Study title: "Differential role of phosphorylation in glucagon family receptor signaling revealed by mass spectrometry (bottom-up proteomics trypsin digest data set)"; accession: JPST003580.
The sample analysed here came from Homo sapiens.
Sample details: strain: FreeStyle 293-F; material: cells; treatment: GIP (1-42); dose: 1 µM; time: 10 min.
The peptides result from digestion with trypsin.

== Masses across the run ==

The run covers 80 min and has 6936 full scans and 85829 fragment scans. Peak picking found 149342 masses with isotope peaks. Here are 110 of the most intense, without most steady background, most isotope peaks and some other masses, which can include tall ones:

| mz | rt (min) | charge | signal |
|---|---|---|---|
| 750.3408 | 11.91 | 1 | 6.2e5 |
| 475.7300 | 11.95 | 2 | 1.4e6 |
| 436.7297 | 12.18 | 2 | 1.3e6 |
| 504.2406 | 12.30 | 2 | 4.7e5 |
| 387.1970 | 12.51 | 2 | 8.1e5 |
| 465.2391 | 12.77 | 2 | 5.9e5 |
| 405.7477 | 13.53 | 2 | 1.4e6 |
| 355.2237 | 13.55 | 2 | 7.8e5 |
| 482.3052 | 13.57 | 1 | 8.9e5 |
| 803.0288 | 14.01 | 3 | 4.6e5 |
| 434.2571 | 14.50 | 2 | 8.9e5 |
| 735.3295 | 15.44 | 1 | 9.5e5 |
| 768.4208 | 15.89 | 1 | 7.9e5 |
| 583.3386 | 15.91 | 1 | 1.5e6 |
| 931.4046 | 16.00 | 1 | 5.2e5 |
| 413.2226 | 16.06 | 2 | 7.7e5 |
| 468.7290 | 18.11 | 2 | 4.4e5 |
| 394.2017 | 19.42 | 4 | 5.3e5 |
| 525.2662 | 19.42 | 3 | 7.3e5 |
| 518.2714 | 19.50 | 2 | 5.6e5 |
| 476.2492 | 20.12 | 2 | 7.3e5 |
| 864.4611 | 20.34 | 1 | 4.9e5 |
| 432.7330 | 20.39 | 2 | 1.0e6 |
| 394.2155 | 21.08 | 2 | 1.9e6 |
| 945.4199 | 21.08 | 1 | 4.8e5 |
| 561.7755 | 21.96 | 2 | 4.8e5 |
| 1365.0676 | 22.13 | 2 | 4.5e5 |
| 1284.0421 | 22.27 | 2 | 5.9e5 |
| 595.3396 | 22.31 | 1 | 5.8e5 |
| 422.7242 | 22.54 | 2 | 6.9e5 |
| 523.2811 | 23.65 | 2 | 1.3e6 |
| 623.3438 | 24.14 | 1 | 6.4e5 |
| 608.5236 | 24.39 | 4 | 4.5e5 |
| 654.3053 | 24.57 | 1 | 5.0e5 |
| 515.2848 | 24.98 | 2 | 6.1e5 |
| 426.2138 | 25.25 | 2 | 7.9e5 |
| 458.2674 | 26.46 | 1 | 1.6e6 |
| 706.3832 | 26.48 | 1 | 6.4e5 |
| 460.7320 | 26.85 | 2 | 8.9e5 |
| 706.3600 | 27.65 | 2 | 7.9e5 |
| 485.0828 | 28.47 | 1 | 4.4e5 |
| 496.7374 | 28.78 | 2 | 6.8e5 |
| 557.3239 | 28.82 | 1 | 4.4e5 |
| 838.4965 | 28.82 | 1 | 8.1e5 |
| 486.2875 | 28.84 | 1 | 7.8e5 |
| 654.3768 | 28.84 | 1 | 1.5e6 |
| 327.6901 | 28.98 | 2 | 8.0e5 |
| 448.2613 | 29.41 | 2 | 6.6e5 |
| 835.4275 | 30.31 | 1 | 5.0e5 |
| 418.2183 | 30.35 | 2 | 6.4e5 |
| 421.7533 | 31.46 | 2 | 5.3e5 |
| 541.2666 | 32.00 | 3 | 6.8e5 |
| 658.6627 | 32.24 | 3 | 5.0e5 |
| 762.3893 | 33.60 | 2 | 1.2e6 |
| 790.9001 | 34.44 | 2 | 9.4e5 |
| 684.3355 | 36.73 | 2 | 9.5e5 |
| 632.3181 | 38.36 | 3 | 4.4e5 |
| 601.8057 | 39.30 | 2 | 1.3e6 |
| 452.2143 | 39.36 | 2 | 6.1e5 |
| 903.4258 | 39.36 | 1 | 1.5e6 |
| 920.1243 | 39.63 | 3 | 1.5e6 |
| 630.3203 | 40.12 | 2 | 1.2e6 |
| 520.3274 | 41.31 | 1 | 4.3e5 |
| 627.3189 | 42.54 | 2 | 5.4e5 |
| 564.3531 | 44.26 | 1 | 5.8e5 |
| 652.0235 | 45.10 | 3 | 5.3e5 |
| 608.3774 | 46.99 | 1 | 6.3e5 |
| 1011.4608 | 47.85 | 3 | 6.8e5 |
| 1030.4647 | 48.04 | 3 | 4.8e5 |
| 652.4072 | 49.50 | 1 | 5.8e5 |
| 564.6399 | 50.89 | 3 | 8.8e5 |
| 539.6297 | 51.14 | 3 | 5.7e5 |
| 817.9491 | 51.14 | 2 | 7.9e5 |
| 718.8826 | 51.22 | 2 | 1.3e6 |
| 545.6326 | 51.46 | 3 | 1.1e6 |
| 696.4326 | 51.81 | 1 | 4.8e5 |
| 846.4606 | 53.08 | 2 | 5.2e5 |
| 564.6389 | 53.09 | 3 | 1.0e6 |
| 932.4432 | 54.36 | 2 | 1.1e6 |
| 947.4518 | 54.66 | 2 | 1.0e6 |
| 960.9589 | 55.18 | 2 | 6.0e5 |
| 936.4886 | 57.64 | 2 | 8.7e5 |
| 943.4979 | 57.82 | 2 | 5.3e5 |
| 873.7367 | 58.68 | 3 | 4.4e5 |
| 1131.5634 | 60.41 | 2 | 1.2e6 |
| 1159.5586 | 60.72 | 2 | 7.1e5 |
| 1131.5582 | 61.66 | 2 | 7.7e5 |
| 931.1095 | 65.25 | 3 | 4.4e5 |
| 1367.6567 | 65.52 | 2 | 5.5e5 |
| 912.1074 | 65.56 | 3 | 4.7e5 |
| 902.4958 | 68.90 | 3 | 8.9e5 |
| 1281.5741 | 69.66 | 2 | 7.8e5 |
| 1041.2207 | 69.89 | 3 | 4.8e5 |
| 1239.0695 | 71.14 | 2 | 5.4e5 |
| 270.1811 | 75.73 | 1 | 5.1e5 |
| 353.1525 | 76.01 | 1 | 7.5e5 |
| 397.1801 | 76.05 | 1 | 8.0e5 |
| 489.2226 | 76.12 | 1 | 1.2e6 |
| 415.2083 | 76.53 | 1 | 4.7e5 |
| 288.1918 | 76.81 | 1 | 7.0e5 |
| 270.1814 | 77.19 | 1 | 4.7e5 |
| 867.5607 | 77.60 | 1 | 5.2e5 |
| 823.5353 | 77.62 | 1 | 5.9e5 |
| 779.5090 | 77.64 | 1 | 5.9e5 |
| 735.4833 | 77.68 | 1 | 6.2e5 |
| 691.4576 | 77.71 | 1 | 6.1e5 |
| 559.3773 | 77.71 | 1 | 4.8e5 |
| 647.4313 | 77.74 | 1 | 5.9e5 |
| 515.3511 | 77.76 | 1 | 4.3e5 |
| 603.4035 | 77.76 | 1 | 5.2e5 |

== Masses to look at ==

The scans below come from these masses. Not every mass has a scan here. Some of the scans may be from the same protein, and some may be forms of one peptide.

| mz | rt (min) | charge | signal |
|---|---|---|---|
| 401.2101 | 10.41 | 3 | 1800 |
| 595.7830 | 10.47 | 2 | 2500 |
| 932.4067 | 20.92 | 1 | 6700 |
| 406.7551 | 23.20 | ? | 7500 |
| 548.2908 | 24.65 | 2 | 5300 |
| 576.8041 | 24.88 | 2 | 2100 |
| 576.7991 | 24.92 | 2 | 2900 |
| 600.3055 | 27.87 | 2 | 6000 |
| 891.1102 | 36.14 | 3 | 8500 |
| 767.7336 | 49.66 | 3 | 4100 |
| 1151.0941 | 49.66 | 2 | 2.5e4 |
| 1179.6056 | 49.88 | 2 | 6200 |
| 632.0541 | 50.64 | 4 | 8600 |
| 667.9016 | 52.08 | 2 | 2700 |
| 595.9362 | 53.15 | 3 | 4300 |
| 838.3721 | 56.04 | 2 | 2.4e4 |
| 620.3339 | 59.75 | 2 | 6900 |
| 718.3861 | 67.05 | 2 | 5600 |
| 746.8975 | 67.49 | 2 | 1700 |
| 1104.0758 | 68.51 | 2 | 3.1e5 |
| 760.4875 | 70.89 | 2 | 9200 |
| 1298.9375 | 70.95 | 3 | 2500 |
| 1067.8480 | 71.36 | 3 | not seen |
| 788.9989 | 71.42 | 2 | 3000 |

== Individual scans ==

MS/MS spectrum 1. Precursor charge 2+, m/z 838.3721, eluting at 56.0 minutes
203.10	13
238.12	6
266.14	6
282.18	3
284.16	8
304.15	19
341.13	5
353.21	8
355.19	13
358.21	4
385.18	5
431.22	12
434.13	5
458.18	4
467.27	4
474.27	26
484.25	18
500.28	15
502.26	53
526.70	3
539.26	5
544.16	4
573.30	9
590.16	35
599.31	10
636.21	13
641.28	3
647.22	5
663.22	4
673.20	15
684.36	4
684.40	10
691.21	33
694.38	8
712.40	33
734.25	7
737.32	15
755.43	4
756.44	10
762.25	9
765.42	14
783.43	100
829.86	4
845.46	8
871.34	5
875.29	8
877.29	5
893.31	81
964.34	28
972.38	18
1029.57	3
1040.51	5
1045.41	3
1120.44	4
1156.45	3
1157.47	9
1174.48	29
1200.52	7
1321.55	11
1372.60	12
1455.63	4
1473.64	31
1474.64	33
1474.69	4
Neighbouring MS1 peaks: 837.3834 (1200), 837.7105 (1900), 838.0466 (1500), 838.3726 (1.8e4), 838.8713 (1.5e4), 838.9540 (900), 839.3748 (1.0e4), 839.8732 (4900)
Ion assignments:
203.10  y2
238.12  b3-H2O
282.18  internal PLA
284.16  internal PSV
304.15  y3
355.19  b4
358.21  internal FPL
431.22  internal PSVF
434.13  internal C[+57.0215]GDT
458.18  y5-H2O
474.27  a5
484.25  b5-H2O
502.26  b5
539.26  internal PLAPC[+57.0215]
590.16  internal PC[+57.0215]C[+57.0215]GD
599.31  b6
636.21  y6
684.40  a7
691.21  internal PC[+57.0215]C[+57.0215]GDT
694.38  b7-H2O
712.40  b7
765.42  b8-H2O
783.43  b8
829.86  precursor-NH3 2+
875.29  y8-H2O
893.31  y8
964.34  y9
1040.51  b10
1156.45  y11-H2O
1174.48  y11
1200.52  b11
1321.55  y12
1372.60  b13
1455.63  b14-H2O
1473.64  b14
1474.64  b14 isotope
Peptide call: APSVFPLAPC[+57.0215]C[+57.0215]GDTPS [0.99]

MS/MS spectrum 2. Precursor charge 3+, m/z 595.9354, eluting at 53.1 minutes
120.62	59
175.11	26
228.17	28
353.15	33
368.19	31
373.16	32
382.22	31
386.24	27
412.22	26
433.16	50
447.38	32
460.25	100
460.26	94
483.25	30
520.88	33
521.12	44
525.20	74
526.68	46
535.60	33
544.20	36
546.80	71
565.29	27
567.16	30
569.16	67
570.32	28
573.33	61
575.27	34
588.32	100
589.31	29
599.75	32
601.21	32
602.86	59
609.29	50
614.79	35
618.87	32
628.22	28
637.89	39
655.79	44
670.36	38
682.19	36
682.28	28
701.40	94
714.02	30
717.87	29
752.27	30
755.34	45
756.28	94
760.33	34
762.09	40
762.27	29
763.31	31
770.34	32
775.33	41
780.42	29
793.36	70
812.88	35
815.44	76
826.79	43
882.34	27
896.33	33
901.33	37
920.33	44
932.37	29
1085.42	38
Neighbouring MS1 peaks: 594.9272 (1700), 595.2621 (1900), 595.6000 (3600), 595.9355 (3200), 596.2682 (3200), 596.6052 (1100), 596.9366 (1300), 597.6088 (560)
Ion assignments:
460.25  y4
525.20  b8-NH3 2+
573.33  y5
628.22  b5
756.28  b6
901.33  b7-H2O
Peptide call: [+57.0215]-C[+57.0215]GHSEQYFFLEVGR [0.15] or C[+57.0215]GH[+57.0215]SEQYFFLEVGR [0.15]
Localization is not certain.

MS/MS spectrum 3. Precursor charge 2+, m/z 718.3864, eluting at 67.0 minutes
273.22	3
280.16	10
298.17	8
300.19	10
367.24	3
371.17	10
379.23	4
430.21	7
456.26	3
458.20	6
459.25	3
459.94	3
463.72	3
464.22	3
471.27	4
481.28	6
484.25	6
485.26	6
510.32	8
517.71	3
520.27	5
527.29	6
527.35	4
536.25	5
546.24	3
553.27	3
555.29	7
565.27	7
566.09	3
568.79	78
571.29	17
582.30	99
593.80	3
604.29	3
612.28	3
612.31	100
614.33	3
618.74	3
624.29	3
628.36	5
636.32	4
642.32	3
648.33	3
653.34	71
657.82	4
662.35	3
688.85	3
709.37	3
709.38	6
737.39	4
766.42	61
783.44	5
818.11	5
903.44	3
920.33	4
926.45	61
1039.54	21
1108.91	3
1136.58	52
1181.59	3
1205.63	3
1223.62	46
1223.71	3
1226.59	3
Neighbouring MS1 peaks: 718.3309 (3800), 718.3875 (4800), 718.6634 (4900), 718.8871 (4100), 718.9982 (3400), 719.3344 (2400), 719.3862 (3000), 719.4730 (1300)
Ion assignments:
280.16  internal SPL-H2O
298.17  internal SPL
300.19  b3
371.17  internal PLC[+57.0215]
379.23  b4-H2O
458.20  internal SPLC[+57.0215]
463.72  y7 2+
484.25  internal PLC[+57.0215]L
485.26  y3
510.32  b5
520.27  y8 2+
555.29  internal PLC[+57.0215]LA
565.27  y4-NH3
568.79  y9 2+
582.30  y4
612.31  y10 2+
636.32  y5-NH3
653.34  y5
709.38  precursor-H2O 2+
766.42  y6
783.44  b7
926.45  y7
1039.54  y8
1136.58  y9
1223.62  y10
Peptide call: LVSPLC[+57.0215]LAPYFR [0.99]

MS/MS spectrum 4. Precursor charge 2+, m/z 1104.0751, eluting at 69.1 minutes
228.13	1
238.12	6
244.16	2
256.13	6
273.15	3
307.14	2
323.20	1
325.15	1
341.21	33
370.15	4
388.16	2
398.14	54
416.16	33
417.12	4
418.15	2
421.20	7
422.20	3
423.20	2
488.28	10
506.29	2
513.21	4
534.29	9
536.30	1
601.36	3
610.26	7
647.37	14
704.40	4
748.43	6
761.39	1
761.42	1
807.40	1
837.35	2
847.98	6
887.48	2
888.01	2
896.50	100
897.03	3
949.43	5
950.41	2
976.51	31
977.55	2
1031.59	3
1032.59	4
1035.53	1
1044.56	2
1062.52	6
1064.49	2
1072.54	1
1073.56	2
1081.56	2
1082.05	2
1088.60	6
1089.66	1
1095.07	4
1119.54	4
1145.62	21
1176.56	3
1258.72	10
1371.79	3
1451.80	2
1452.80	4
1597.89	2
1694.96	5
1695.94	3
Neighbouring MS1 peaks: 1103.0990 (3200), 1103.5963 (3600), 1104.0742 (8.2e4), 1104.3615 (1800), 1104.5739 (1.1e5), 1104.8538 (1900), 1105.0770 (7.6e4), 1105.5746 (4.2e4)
Ion assignments: none made
Peptide call: no peptide assigned

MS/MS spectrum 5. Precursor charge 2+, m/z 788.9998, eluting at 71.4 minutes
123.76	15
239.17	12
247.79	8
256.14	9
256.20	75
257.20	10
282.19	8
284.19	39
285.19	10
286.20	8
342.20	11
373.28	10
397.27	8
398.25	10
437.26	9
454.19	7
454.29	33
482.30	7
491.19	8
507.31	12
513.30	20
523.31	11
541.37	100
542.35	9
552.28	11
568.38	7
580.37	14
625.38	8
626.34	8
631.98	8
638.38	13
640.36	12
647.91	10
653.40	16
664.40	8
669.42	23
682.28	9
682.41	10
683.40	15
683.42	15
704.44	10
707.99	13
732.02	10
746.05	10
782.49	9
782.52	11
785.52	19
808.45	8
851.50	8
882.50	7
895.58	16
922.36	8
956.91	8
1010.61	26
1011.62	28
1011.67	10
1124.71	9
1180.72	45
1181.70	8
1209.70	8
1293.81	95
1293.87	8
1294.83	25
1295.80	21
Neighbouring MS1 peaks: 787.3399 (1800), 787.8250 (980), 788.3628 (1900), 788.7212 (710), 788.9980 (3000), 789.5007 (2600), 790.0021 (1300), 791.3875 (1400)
Ion assignments:
256.20  a2
284.19  b2
373.28  y3
454.29  b4
541.37  y5
664.40  b6-H2O
669.42  y6
682.41  b6
782.52  y7
895.58  y8
1010.61  y9
1011.62  y9 isotope
1180.72  y11
1293.81  y12
Peptide call: [+57.0215]-LLLGIDILQPAIIK [0.55]

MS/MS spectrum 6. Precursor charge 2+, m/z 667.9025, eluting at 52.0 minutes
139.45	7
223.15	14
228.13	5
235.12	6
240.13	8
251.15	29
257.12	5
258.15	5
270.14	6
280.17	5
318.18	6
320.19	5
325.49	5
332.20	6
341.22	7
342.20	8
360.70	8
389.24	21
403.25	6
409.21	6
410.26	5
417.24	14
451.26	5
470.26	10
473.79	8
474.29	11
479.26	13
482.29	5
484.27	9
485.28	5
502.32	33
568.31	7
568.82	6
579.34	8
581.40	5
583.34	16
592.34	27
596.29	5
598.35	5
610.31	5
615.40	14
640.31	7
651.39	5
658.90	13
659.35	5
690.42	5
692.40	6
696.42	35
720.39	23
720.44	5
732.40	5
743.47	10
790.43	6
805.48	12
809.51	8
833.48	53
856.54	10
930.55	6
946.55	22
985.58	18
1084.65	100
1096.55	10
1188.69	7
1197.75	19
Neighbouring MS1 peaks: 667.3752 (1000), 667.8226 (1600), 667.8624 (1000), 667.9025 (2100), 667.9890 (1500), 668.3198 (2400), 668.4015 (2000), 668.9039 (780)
Ion assignments:
223.15  a2
251.15  b2
258.15  y2-H2O
332.20  b3-H2O
342.20  internal IVE
360.70  b6 2+
389.24  y3
417.24  b7 2+
451.26  a4
470.26  internal VELQ
473.79  b8 2+
479.26  b4
502.32  y4
592.34  b5
615.40  y5
658.90  precursor-H2O 2+
692.40  a6
720.39  b6
743.47  y6
805.48  a7
833.48  b7
856.54  y7
946.55  b8
985.58  y8
1084.65  y9
1188.69  b10
1197.75  y10
Peptide call: HIVELQIILEK [0.99]

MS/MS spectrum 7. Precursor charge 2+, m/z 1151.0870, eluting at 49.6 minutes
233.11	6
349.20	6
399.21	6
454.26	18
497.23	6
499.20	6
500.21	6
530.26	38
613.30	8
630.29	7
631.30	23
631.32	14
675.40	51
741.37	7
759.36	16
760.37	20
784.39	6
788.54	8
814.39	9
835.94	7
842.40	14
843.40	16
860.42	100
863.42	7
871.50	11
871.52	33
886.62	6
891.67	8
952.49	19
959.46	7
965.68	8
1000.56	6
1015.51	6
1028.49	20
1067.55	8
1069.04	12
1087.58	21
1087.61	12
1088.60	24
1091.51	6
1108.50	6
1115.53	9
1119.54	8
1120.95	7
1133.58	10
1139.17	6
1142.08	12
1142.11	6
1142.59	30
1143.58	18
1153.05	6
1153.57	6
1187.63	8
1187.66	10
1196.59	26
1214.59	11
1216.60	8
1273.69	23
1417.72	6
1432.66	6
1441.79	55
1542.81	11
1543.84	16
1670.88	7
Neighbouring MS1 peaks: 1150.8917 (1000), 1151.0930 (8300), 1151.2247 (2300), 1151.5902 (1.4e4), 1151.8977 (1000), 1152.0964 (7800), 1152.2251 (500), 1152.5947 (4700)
Ion assignments:
530.26  b5
613.30  b6-H2O
631.30  b6
675.40  y7
759.36  b7
835.94  y17 2+
842.40  b8-H2O
860.42  b8
871.52  y9
1000.56  y10
1028.49  b10
1087.58  y11
1088.60  y11 isotope
1115.53  b11
1142.08  precursor-H2O 2+
1142.59  precursor-NH3 2+
1196.59  b12-H2O
1214.59  b12
1273.69  y13
1441.79  y15
1542.81  y16
1670.88  y17
Peptide call: ADIVMTQTPASVSEPVGGTVTIK [0.90]

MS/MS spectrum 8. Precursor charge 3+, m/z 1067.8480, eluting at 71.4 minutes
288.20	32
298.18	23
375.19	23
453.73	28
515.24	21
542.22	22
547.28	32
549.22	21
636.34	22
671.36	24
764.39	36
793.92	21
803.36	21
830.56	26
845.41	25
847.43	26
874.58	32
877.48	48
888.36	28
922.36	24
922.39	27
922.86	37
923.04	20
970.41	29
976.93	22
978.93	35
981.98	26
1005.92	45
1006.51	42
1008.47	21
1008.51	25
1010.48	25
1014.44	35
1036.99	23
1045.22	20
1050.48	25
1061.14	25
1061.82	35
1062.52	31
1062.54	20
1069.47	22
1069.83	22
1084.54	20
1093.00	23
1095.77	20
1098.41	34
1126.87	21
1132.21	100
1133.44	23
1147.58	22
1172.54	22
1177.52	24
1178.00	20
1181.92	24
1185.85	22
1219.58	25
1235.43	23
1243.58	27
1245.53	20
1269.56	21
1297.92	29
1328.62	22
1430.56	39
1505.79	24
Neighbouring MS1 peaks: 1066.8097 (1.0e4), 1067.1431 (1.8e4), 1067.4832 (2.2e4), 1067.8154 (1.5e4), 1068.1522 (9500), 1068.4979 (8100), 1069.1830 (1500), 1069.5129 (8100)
Ion assignments:
375.19  y3
671.36  b12-NH3 2+
764.39  y6
845.41  b15 2+
877.48  y7
1006.51  y8
1219.58  b21 2+
Peptide call: LHPDLQSNLLQVDSEFTEEEIEFLEAR [0.45]

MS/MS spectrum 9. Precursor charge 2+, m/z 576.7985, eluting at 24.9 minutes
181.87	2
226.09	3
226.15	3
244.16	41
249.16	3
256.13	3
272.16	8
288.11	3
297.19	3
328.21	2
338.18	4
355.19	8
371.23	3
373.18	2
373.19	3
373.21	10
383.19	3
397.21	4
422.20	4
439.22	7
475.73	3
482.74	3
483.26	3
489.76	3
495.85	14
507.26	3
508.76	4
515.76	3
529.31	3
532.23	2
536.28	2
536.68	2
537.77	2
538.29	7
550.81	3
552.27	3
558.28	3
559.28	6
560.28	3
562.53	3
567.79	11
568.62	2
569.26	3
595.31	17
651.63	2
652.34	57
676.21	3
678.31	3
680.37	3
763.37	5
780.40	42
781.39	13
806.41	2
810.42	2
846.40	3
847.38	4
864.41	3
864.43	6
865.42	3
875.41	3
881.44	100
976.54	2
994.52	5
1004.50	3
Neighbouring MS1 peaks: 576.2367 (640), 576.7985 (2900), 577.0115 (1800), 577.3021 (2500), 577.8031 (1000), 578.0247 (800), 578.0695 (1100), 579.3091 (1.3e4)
Ion assignments:
244.16  a2
272.16  b2
338.18  y2
355.19  b3-H2O
373.21  b3
422.20  y3-NH3
439.22  y3
483.26  b4-H2O
538.29  y4
558.28  b5
567.79  precursor-H2O 2+
595.31  y5
652.34  y6
763.37  y7-NH3
780.40  y7
864.41  y8-NH3
881.44  y8
976.54  y9-H2O
994.52  y9
Peptide call: [+57.0215]-TLTQGGVTYR [0.85]

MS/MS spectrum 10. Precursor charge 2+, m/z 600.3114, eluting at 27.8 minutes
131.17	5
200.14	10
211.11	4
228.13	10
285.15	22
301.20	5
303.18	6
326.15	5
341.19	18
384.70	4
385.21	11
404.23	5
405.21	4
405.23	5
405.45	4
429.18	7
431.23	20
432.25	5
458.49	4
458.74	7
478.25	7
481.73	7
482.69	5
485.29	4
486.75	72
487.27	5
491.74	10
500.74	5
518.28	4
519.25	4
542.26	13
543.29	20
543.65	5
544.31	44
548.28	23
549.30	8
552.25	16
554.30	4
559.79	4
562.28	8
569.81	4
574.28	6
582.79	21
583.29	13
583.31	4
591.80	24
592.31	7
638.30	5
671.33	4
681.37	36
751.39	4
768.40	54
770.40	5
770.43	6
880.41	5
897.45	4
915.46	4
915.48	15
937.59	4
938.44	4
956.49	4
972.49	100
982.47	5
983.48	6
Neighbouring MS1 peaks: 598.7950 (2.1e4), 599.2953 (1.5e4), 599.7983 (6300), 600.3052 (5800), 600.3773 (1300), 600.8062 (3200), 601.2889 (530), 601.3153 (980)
Ion assignments:
200.14  a2
211.11  b2-NH3
228.13  b2
285.15  b3
303.18  y2
341.19  y5 2+
384.70  y6 2+
385.21  b7 2+
405.21  internal IGFS
431.23  y3
478.25  y8-NH3 2+
486.75  y8 2+
519.25  b5
543.29  y9 2+
544.31  y4
591.80  precursor-NH3 2+
638.30  b6-H2O
681.37  y5
751.39  b7-H2O
768.40  y6
897.45  b8
915.48  y7
972.49  y8
Peptide call: NIGFSHLQQR [0.99]

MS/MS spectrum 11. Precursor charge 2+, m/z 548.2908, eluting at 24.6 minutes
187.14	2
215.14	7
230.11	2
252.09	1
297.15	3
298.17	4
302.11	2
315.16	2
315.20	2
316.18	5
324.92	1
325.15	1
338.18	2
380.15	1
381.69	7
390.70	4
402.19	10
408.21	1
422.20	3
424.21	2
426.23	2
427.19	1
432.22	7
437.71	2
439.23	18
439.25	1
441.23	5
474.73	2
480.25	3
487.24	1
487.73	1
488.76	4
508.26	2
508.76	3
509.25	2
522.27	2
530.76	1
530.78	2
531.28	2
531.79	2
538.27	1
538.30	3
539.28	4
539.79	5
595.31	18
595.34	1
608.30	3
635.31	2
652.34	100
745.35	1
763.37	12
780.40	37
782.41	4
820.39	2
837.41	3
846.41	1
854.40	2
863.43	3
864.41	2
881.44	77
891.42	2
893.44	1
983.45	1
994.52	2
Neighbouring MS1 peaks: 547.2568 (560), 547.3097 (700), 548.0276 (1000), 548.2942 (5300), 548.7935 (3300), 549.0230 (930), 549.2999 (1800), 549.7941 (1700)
Relative to scan 9, the neutral mass is about 57.02 Da lighter. Recurring here: that scan's y2, y3, y4, y5, y6, y7, y8 and y9. Shifted by that mass: scan 9's b2 to 215.14.
Ion assignments:
187.14  a2
215.14  b2
230.11  internal TQ
298.17  b3-H2O
315.16  internal GGVT
316.18  b3
338.18  y2
381.69  y7-H2O 2+
390.70  y7 2+
422.20  y3-NH3
426.23  b4-H2O
432.22  y8-H2O 2+
439.23  y3
441.23  y8 2+
488.76  y9-H2O 2+
538.30  y4
539.28  precursor-H2O 2+
539.79  precursor-NH3 2+
595.31  y5
635.31  y6-NH3
652.34  y6
763.37  y7-NH3
780.40  y7
863.43  y8-H2O
864.41  y8-NH3
881.44  y8
994.52  y9
Peptide call: TLTQGGVTYR [0.99]

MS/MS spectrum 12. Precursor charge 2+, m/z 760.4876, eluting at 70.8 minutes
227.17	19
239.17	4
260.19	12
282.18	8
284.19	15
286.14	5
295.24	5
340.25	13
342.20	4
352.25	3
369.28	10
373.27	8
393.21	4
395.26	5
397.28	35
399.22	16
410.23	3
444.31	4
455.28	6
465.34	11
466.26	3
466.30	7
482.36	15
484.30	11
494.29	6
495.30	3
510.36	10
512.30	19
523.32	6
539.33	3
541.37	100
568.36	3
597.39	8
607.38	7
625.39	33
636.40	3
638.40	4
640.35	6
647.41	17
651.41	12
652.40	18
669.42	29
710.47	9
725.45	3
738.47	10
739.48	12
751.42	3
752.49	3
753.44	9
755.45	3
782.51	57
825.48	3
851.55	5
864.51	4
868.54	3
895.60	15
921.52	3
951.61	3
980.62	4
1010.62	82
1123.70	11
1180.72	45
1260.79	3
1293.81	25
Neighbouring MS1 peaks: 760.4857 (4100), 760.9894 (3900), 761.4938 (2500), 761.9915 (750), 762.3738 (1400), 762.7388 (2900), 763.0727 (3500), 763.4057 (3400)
Ion assignments:
227.17  b2
260.19  y2
282.18  internal PAI
284.19  internal LLG
286.14  internal GID
340.25  b3
342.20  internal IDI
369.28  a4
373.27  y3
395.26  internal PAII
397.28  b4
399.22  internal LGID
410.23  internal LQPA
444.31  y4
455.28  internal IDIL
482.36  a5
510.36  b5
541.37  y5
597.39  a6
607.38  b6-H2O
625.39  b6
638.40  y12-H2O 2+
647.41  y12 2+
652.40  y6-NH3
669.42  y6
738.47  b7
782.51  y7
851.55  b8
895.60  y8
1010.62  y9
1123.70  y10
1180.72  y11
1260.79  b12
1293.81  y12
Peptide call: LLLGIDILQPAIIK [0.99]

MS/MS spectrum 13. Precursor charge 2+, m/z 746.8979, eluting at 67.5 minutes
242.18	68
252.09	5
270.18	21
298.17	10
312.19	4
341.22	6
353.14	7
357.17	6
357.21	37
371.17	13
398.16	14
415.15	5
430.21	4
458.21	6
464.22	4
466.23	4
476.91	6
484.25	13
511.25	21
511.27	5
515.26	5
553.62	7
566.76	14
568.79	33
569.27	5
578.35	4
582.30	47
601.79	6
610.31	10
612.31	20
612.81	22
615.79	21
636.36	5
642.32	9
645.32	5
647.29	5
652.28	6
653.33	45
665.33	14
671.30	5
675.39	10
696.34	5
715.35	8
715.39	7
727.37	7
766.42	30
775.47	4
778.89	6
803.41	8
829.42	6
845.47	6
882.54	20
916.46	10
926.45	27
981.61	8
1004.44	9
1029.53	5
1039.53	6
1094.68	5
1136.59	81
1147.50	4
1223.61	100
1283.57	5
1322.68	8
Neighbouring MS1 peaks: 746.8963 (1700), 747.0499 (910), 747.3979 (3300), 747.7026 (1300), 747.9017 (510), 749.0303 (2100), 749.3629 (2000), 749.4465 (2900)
Against scan 3, the neutral mass is about 57.02 Da heavier. The peaks in common include that scan's y5, y6, y7, y8, y9, y9 2+, y10 and y10 2+. Moved by the same mass: that scan's b3 to 357.21.
Ion assignments:
242.18  a2
270.18  b2
298.17  internal SPL
357.21  b3
371.17  internal PLC[+57.0215]
484.25  internal PLC[+57.0215]L
568.79  y9 2+
582.30  y4
612.31  y10 2+
612.81  y10 2+ isotope
653.33  y5
727.37  b6
766.42  y6
926.45  y7
1039.53  y8
1136.59  y9
1223.61  y10
1322.68  y11
Peptide call: [+57.0215]-LVSPLC[+57.0215]LAPYFR [0.85]

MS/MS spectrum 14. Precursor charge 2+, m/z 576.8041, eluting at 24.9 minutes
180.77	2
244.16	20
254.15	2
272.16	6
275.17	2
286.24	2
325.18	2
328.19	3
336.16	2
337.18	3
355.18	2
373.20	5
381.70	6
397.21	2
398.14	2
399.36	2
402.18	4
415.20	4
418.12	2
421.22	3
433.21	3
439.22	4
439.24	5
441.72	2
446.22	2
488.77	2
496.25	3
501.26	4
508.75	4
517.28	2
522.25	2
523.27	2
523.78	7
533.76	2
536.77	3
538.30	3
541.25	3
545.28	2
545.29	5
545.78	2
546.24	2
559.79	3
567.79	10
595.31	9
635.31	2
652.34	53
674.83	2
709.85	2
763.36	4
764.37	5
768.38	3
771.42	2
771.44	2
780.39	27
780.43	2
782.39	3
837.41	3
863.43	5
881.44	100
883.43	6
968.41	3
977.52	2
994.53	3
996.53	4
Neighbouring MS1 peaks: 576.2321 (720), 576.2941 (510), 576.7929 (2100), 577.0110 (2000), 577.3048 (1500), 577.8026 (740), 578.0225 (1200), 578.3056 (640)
The same precursor as scan 9 and at about the same time. The peaks in common include scan 9's b3, y3, y4, y5, y6, y7, y8 and y9.
Ion assignments:
244.16  a2
254.15  b2-H2O
272.16  b2
373.20  b3
381.70  y7-H2O 2+
421.22  y3-H2O
439.24  y3
488.77  y9-H2O 2+
501.26  b4
538.30  y4
541.25  b5-NH3
567.79  precursor-H2O 2+
595.31  y5
635.31  y6-NH3
652.34  y6
763.36  y7-NH3
780.39  y7
863.43  y8-H2O
881.44  y8
977.52  y9-NH3
994.53  y9
Peptide call: [+57.0215]-TLTQGGVTYR [0.85]

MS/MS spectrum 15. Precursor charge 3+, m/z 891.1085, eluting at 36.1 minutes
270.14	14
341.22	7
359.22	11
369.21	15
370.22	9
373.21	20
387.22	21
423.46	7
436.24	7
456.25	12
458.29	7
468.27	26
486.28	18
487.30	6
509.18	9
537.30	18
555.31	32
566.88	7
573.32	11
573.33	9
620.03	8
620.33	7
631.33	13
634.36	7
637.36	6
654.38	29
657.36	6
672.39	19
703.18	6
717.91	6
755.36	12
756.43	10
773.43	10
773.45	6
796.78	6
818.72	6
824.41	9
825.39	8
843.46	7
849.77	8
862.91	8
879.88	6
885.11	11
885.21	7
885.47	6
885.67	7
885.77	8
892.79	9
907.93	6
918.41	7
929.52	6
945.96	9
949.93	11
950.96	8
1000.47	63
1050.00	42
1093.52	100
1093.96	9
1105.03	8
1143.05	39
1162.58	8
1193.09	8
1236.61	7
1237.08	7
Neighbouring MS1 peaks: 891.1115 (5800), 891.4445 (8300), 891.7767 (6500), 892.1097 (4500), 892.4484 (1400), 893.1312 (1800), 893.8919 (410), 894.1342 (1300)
Ion assignments:
270.14  b3-H2O
359.22  a4
369.21  b4-H2O
373.21  internal SSVV
387.22  b4
458.29  a5
468.27  b5-H2O
486.28  b5
555.31  b6-H2O
573.32  b6
631.33  y6
654.38  b7-H2O
672.39  b7
773.43  b8
824.41  y24 3+
862.91  y16 2+
885.11  precursor-H2O 3+
1000.47  y19 2+
1050.00  y20 2+
1093.52  y21 2+
1105.03  b22 2+
1143.05  y22 2+
1162.58  b12
Peptide call: LSSVVSVTSSSQPVTC[+57.0215]NVAHPATNTK [0.90]

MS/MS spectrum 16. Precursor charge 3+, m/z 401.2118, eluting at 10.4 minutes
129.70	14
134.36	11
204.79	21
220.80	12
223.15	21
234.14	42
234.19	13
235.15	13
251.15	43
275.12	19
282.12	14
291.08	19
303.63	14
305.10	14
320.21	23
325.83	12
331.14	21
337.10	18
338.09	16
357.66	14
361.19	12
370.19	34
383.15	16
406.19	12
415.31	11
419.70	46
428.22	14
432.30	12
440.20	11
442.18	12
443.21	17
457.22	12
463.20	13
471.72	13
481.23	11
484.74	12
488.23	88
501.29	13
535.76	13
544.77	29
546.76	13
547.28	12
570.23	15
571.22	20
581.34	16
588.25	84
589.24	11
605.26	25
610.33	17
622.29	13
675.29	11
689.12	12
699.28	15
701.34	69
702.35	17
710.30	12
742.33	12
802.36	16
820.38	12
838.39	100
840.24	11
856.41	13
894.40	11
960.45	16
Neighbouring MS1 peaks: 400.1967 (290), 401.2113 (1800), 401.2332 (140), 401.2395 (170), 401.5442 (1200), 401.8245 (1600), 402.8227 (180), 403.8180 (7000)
Ion assignments:
234.14  y2
251.15  b4 2+
275.12  internal HH
282.12  internal GHS
331.14  internal LC[+57.0215]G
419.70  y7 2+
428.22  y4
484.74  b8 2+
488.23  y8 2+
501.29  b4
535.76  y9-H2O 2+
544.77  y9 2+
570.23  y5-H2O
571.22  y5-NH3
588.25  y5
701.34  y6
820.38  y7-H2O
838.39  y7
Peptide call: LLHHLC[+57.0215]GHSK [0.99]

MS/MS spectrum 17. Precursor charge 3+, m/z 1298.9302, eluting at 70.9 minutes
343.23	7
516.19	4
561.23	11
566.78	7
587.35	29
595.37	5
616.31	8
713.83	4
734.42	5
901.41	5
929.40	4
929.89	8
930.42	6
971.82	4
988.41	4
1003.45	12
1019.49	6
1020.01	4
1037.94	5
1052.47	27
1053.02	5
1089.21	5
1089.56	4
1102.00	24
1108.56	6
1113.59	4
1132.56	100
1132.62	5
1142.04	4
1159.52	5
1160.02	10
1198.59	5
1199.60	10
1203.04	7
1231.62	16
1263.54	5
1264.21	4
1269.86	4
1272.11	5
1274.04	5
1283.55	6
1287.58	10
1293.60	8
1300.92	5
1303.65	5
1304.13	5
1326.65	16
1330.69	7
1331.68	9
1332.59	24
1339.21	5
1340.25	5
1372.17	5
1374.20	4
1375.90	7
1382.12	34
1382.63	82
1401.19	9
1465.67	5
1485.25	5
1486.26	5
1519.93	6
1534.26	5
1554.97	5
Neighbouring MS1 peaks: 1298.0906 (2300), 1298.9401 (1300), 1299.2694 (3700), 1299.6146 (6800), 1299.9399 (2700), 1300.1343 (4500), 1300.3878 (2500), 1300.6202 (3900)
Ion assignments:
343.23  y3
566.78  y10 2+
587.35  y5
616.31  y11 2+
734.42  y6
929.40  b16 2+
929.89  b16 2+ isotope
1019.49  y18 2+
1052.47  b18 2+
1102.00  b19 2+
1132.56  y10
1159.52  b20 2+
1160.02  b20 2+ isotope
1203.04  b21 2+
1231.62  y11
1274.04  b22-H2O 2+
1330.69  y12
1331.68  y12 isotope
1332.59  b23 2+
1382.12  b24 2+
1382.63  b24 2+ isotope
Peptide call: ALEWVGHTIC[+57.0215]NDFQDAFVVDSC[+57.0215]VVPEGDFPFPVK [0.90]

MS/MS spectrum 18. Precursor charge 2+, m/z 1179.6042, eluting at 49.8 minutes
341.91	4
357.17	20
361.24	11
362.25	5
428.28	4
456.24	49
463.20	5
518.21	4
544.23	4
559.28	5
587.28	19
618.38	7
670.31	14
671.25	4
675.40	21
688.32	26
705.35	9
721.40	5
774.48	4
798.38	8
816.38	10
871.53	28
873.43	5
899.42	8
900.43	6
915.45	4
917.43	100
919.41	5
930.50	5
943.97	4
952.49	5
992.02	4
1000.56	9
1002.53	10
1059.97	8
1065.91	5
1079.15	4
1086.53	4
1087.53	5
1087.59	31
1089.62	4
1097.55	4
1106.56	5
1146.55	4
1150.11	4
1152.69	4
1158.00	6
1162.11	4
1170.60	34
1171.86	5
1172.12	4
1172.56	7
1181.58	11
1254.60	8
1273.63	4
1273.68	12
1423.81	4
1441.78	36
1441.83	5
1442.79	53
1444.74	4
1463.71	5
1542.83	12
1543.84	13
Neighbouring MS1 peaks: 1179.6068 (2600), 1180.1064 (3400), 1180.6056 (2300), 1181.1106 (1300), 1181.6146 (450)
Against scan 7, the neutral mass is about 57.03 Da heavier. Recurring here: scan 7's y7, y9, y10, y11, y13, y15 and y16. Moved by the same mass: scan 7's b6 to 688.32, b7 to 816.38, b8 to 917.43, b11 to 1172.56.
Ion assignments:
357.17  b3
361.24  y3
456.24  b4
559.28  a5
587.28  b5
618.38  y6
670.31  b6-H2O
675.40  y7
688.32  b6
721.40  y15 2+
774.48  y8
798.38  b7-H2O
816.38  b7
871.53  y9
899.42  b8-H2O
917.43  b8
1000.56  y10
1087.59  y11
1106.56  y22-H2O 2+
1170.60  precursor-H2O 2+
1172.56  b11
1254.60  b12-NH3
1273.68  y13
1441.78  y15
1442.79  y15 isotope
1542.83  y16
1543.84  y16 isotope
Peptide call: [+57.0215]-ADIVMTQTPASVSEPVGGTVTIK [0.75]

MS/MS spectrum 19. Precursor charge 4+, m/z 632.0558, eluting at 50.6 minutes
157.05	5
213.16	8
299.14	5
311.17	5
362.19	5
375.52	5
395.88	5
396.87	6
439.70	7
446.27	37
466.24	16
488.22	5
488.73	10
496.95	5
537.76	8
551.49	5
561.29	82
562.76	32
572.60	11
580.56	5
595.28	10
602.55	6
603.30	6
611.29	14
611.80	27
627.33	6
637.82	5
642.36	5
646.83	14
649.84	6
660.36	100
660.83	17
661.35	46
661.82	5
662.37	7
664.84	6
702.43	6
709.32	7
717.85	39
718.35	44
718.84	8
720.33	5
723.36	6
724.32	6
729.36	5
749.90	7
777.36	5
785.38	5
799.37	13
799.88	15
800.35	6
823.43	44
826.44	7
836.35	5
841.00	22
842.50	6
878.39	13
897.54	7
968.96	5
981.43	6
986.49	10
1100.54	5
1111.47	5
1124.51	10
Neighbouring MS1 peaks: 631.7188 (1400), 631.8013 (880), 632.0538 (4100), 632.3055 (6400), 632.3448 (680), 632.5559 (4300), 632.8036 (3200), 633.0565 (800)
Ion assignments:
311.17  internal PVN
446.27  y4
561.29  y5
642.36  y6-H2O
660.36  y6
720.33  b6
823.43  y7
968.96  y17 2+
986.49  y8
1100.54  y9
Peptide call: [+57.0215]-FVDGLMIHSGDPVNYYVDTAVR [0.35]

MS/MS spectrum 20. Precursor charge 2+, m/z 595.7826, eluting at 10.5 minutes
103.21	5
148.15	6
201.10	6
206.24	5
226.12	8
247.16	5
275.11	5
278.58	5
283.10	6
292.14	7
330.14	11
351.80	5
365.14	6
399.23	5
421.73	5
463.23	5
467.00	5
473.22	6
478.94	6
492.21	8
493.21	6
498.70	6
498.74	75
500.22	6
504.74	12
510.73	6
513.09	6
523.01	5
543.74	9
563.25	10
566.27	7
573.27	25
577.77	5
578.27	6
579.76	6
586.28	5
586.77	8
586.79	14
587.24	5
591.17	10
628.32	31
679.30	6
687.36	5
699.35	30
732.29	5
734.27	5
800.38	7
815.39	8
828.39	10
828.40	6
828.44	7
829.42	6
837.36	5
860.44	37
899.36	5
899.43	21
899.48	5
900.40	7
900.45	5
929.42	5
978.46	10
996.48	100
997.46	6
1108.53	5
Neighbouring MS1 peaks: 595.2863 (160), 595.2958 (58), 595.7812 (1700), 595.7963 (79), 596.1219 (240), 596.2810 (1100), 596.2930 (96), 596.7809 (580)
Ion assignments:
292.14  b2
473.22  b9 2+
492.21  b4
498.74  y10 2+
500.22  b10-NH3 2+
563.25  b5
586.79  precursor-H2O 2+
628.32  y6
699.35  y7
828.39  y8
899.43  y9
978.46  y10-H2O
996.48  y10
Peptide call: [+57.0215]-HPAEAPNNGAR [0.50] or H[+57.0215]PAEAPNNGAR [0.40]
Localization is not certain.

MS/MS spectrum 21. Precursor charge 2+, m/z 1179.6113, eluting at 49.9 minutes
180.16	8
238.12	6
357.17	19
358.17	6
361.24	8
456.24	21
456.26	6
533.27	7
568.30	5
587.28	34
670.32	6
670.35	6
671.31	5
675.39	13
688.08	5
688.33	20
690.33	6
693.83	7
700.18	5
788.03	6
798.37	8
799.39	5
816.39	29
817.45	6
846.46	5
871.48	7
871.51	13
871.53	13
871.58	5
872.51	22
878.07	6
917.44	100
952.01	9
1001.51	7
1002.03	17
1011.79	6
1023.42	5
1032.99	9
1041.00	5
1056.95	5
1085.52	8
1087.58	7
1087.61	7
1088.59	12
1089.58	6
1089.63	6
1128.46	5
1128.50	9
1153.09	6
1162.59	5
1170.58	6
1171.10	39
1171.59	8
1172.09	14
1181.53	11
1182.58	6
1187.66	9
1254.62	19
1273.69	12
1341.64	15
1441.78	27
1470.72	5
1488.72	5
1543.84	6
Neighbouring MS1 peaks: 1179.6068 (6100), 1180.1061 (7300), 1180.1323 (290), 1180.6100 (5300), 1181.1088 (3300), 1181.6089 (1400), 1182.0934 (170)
Against scan 7, this peptide measures about 57.05 Da heavier. Shared peaks include scan 7's y7, y9, y13 and y15. Shifted by that mass: scan 7's b10 to 1085.52.
Ion assignments:
357.17  b3
361.24  y3
456.24  b4
587.28  b5
670.32  b6-H2O
675.39  y7
688.33  b6
798.37  b7-H2O
816.39  b7
871.53  y9
917.44  b8
952.01  y19 2+
1001.51  y20 2+
1085.52  b10
1087.61  y11
1171.10  precursor-NH3 2+
1254.62  b12-NH3
1273.69  y13
1341.64  b13-NH3
1441.78  y15
Peptide call: [+57.0215]-ADIVMTQTPASVSEPVGGTVTIK [0.75]

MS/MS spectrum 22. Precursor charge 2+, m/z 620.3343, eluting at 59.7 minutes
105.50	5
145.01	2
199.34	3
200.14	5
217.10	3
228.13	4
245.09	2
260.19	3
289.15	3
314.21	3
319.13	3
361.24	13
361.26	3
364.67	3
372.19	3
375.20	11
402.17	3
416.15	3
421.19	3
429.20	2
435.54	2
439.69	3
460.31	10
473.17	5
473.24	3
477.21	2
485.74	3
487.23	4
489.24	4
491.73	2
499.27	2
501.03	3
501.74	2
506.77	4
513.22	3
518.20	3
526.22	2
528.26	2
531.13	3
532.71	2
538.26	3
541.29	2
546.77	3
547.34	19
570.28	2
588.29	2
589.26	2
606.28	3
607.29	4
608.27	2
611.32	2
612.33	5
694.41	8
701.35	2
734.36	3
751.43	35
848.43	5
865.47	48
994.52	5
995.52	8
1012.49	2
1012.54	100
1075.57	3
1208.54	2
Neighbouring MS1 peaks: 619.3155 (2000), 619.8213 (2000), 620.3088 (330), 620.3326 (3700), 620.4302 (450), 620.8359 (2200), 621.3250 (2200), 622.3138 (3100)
Ion assignments:
200.14  a2
228.13  b2
260.19  y2
314.21  internal VTL
361.24  y3
375.20  b3
460.31  y4
489.24  b4
506.77  y9 2+
528.26  b5-H2O
547.34  y5
694.41  y6
751.43  y7
848.43  y8-NH3
865.47  y8
994.52  y9-H2O
995.52  y9-NH3
1012.54  y9
1075.57  b10-H2O
Peptide call: [+57.0215]-GIFNGFSVTLK [0.65]

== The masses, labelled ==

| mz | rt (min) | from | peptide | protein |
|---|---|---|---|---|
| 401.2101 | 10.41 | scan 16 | LLHHLC[+57.0215]GHSK | FANCD2 |
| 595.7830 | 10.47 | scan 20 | [+57.0215]-HPAEAPNNGAR (site uncertain) | IRS4 |
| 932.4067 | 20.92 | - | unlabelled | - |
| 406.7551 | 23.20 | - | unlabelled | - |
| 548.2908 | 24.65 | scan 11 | TLTQGGVTYR | FHL3 |
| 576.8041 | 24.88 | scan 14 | [+57.0215]-TLTQGGVTYR | FHL3 |
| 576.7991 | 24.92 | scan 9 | [+57.0215]-TLTQGGVTYR | FHL3 |
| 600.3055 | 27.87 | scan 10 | NIGFSHLQQR | FANCD2 |
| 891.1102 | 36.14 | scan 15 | LSSVVSVTSSSQPVTC[+57.0215]NVAHPATNTK | - |
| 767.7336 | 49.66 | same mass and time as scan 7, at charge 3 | ADIVMTQTPASVSEPVGGTVTIK | - |
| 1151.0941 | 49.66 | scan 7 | ADIVMTQTPASVSEPVGGTVTIK | - |
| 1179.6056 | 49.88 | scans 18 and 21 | [+57.0215]-ADIVMTQTPASVSEPVGGTVTIK (uncertain) | - |
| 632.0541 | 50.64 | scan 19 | [+57.0215]-FVDGLMIHSGDPVNYYVDTAVR (only a guess) | RPS3, if the peptide is right |
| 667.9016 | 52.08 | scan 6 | HIVELQIILEK | FANCD2 |
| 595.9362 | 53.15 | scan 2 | [+57.0215]-C[+57.0215]GHSEQYFFLEVGR (only a guess) | IRS4, if the peptide is right |
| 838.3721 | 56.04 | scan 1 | APSVFPLAPC[+57.0215]C[+57.0215]GDTPS | - |
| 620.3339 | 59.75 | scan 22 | [+57.0215]-GIFNGFSVTLK (uncertain) | SLC25A3, if the peptide is right |
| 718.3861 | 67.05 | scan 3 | LVSPLC[+57.0215]LAPYFR | FANCD2 |
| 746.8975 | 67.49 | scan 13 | [+57.0215]-LVSPLC[+57.0215]LAPYFR | FANCD2 |
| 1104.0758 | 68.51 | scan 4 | unlabelled | - |
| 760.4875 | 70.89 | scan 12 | LLLGIDILQPAIIK | FANCD2 |
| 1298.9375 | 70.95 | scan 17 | ALEWVGHTIC[+57.0215]NDFQDAFVVDSC[+57.0215]VVPEGDFPFPVK | FANCD2 |
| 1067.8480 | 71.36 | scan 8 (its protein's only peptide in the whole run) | LHPDLQSNLLQVDSEFTEEEIEFLEAR (only a guess) | GGT7, if the peptide is right (rests on one peptide) |
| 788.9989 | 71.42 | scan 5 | [+57.0215]-LLLGIDILQPAIIK (uncertain) | FANCD2, if the peptide is right |

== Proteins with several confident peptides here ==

- Scans 3, 6, 10, 12, 13, 16 and 17: 6 peptides of Fanconi anemia group D2 protein (FANCD2, Q9BXW9). These scans cover residues 138-151, 648-681, 724-735, 818-828, 998-1007 and 1337-1346 of its 1451 residues. Scan 5 may belong here too.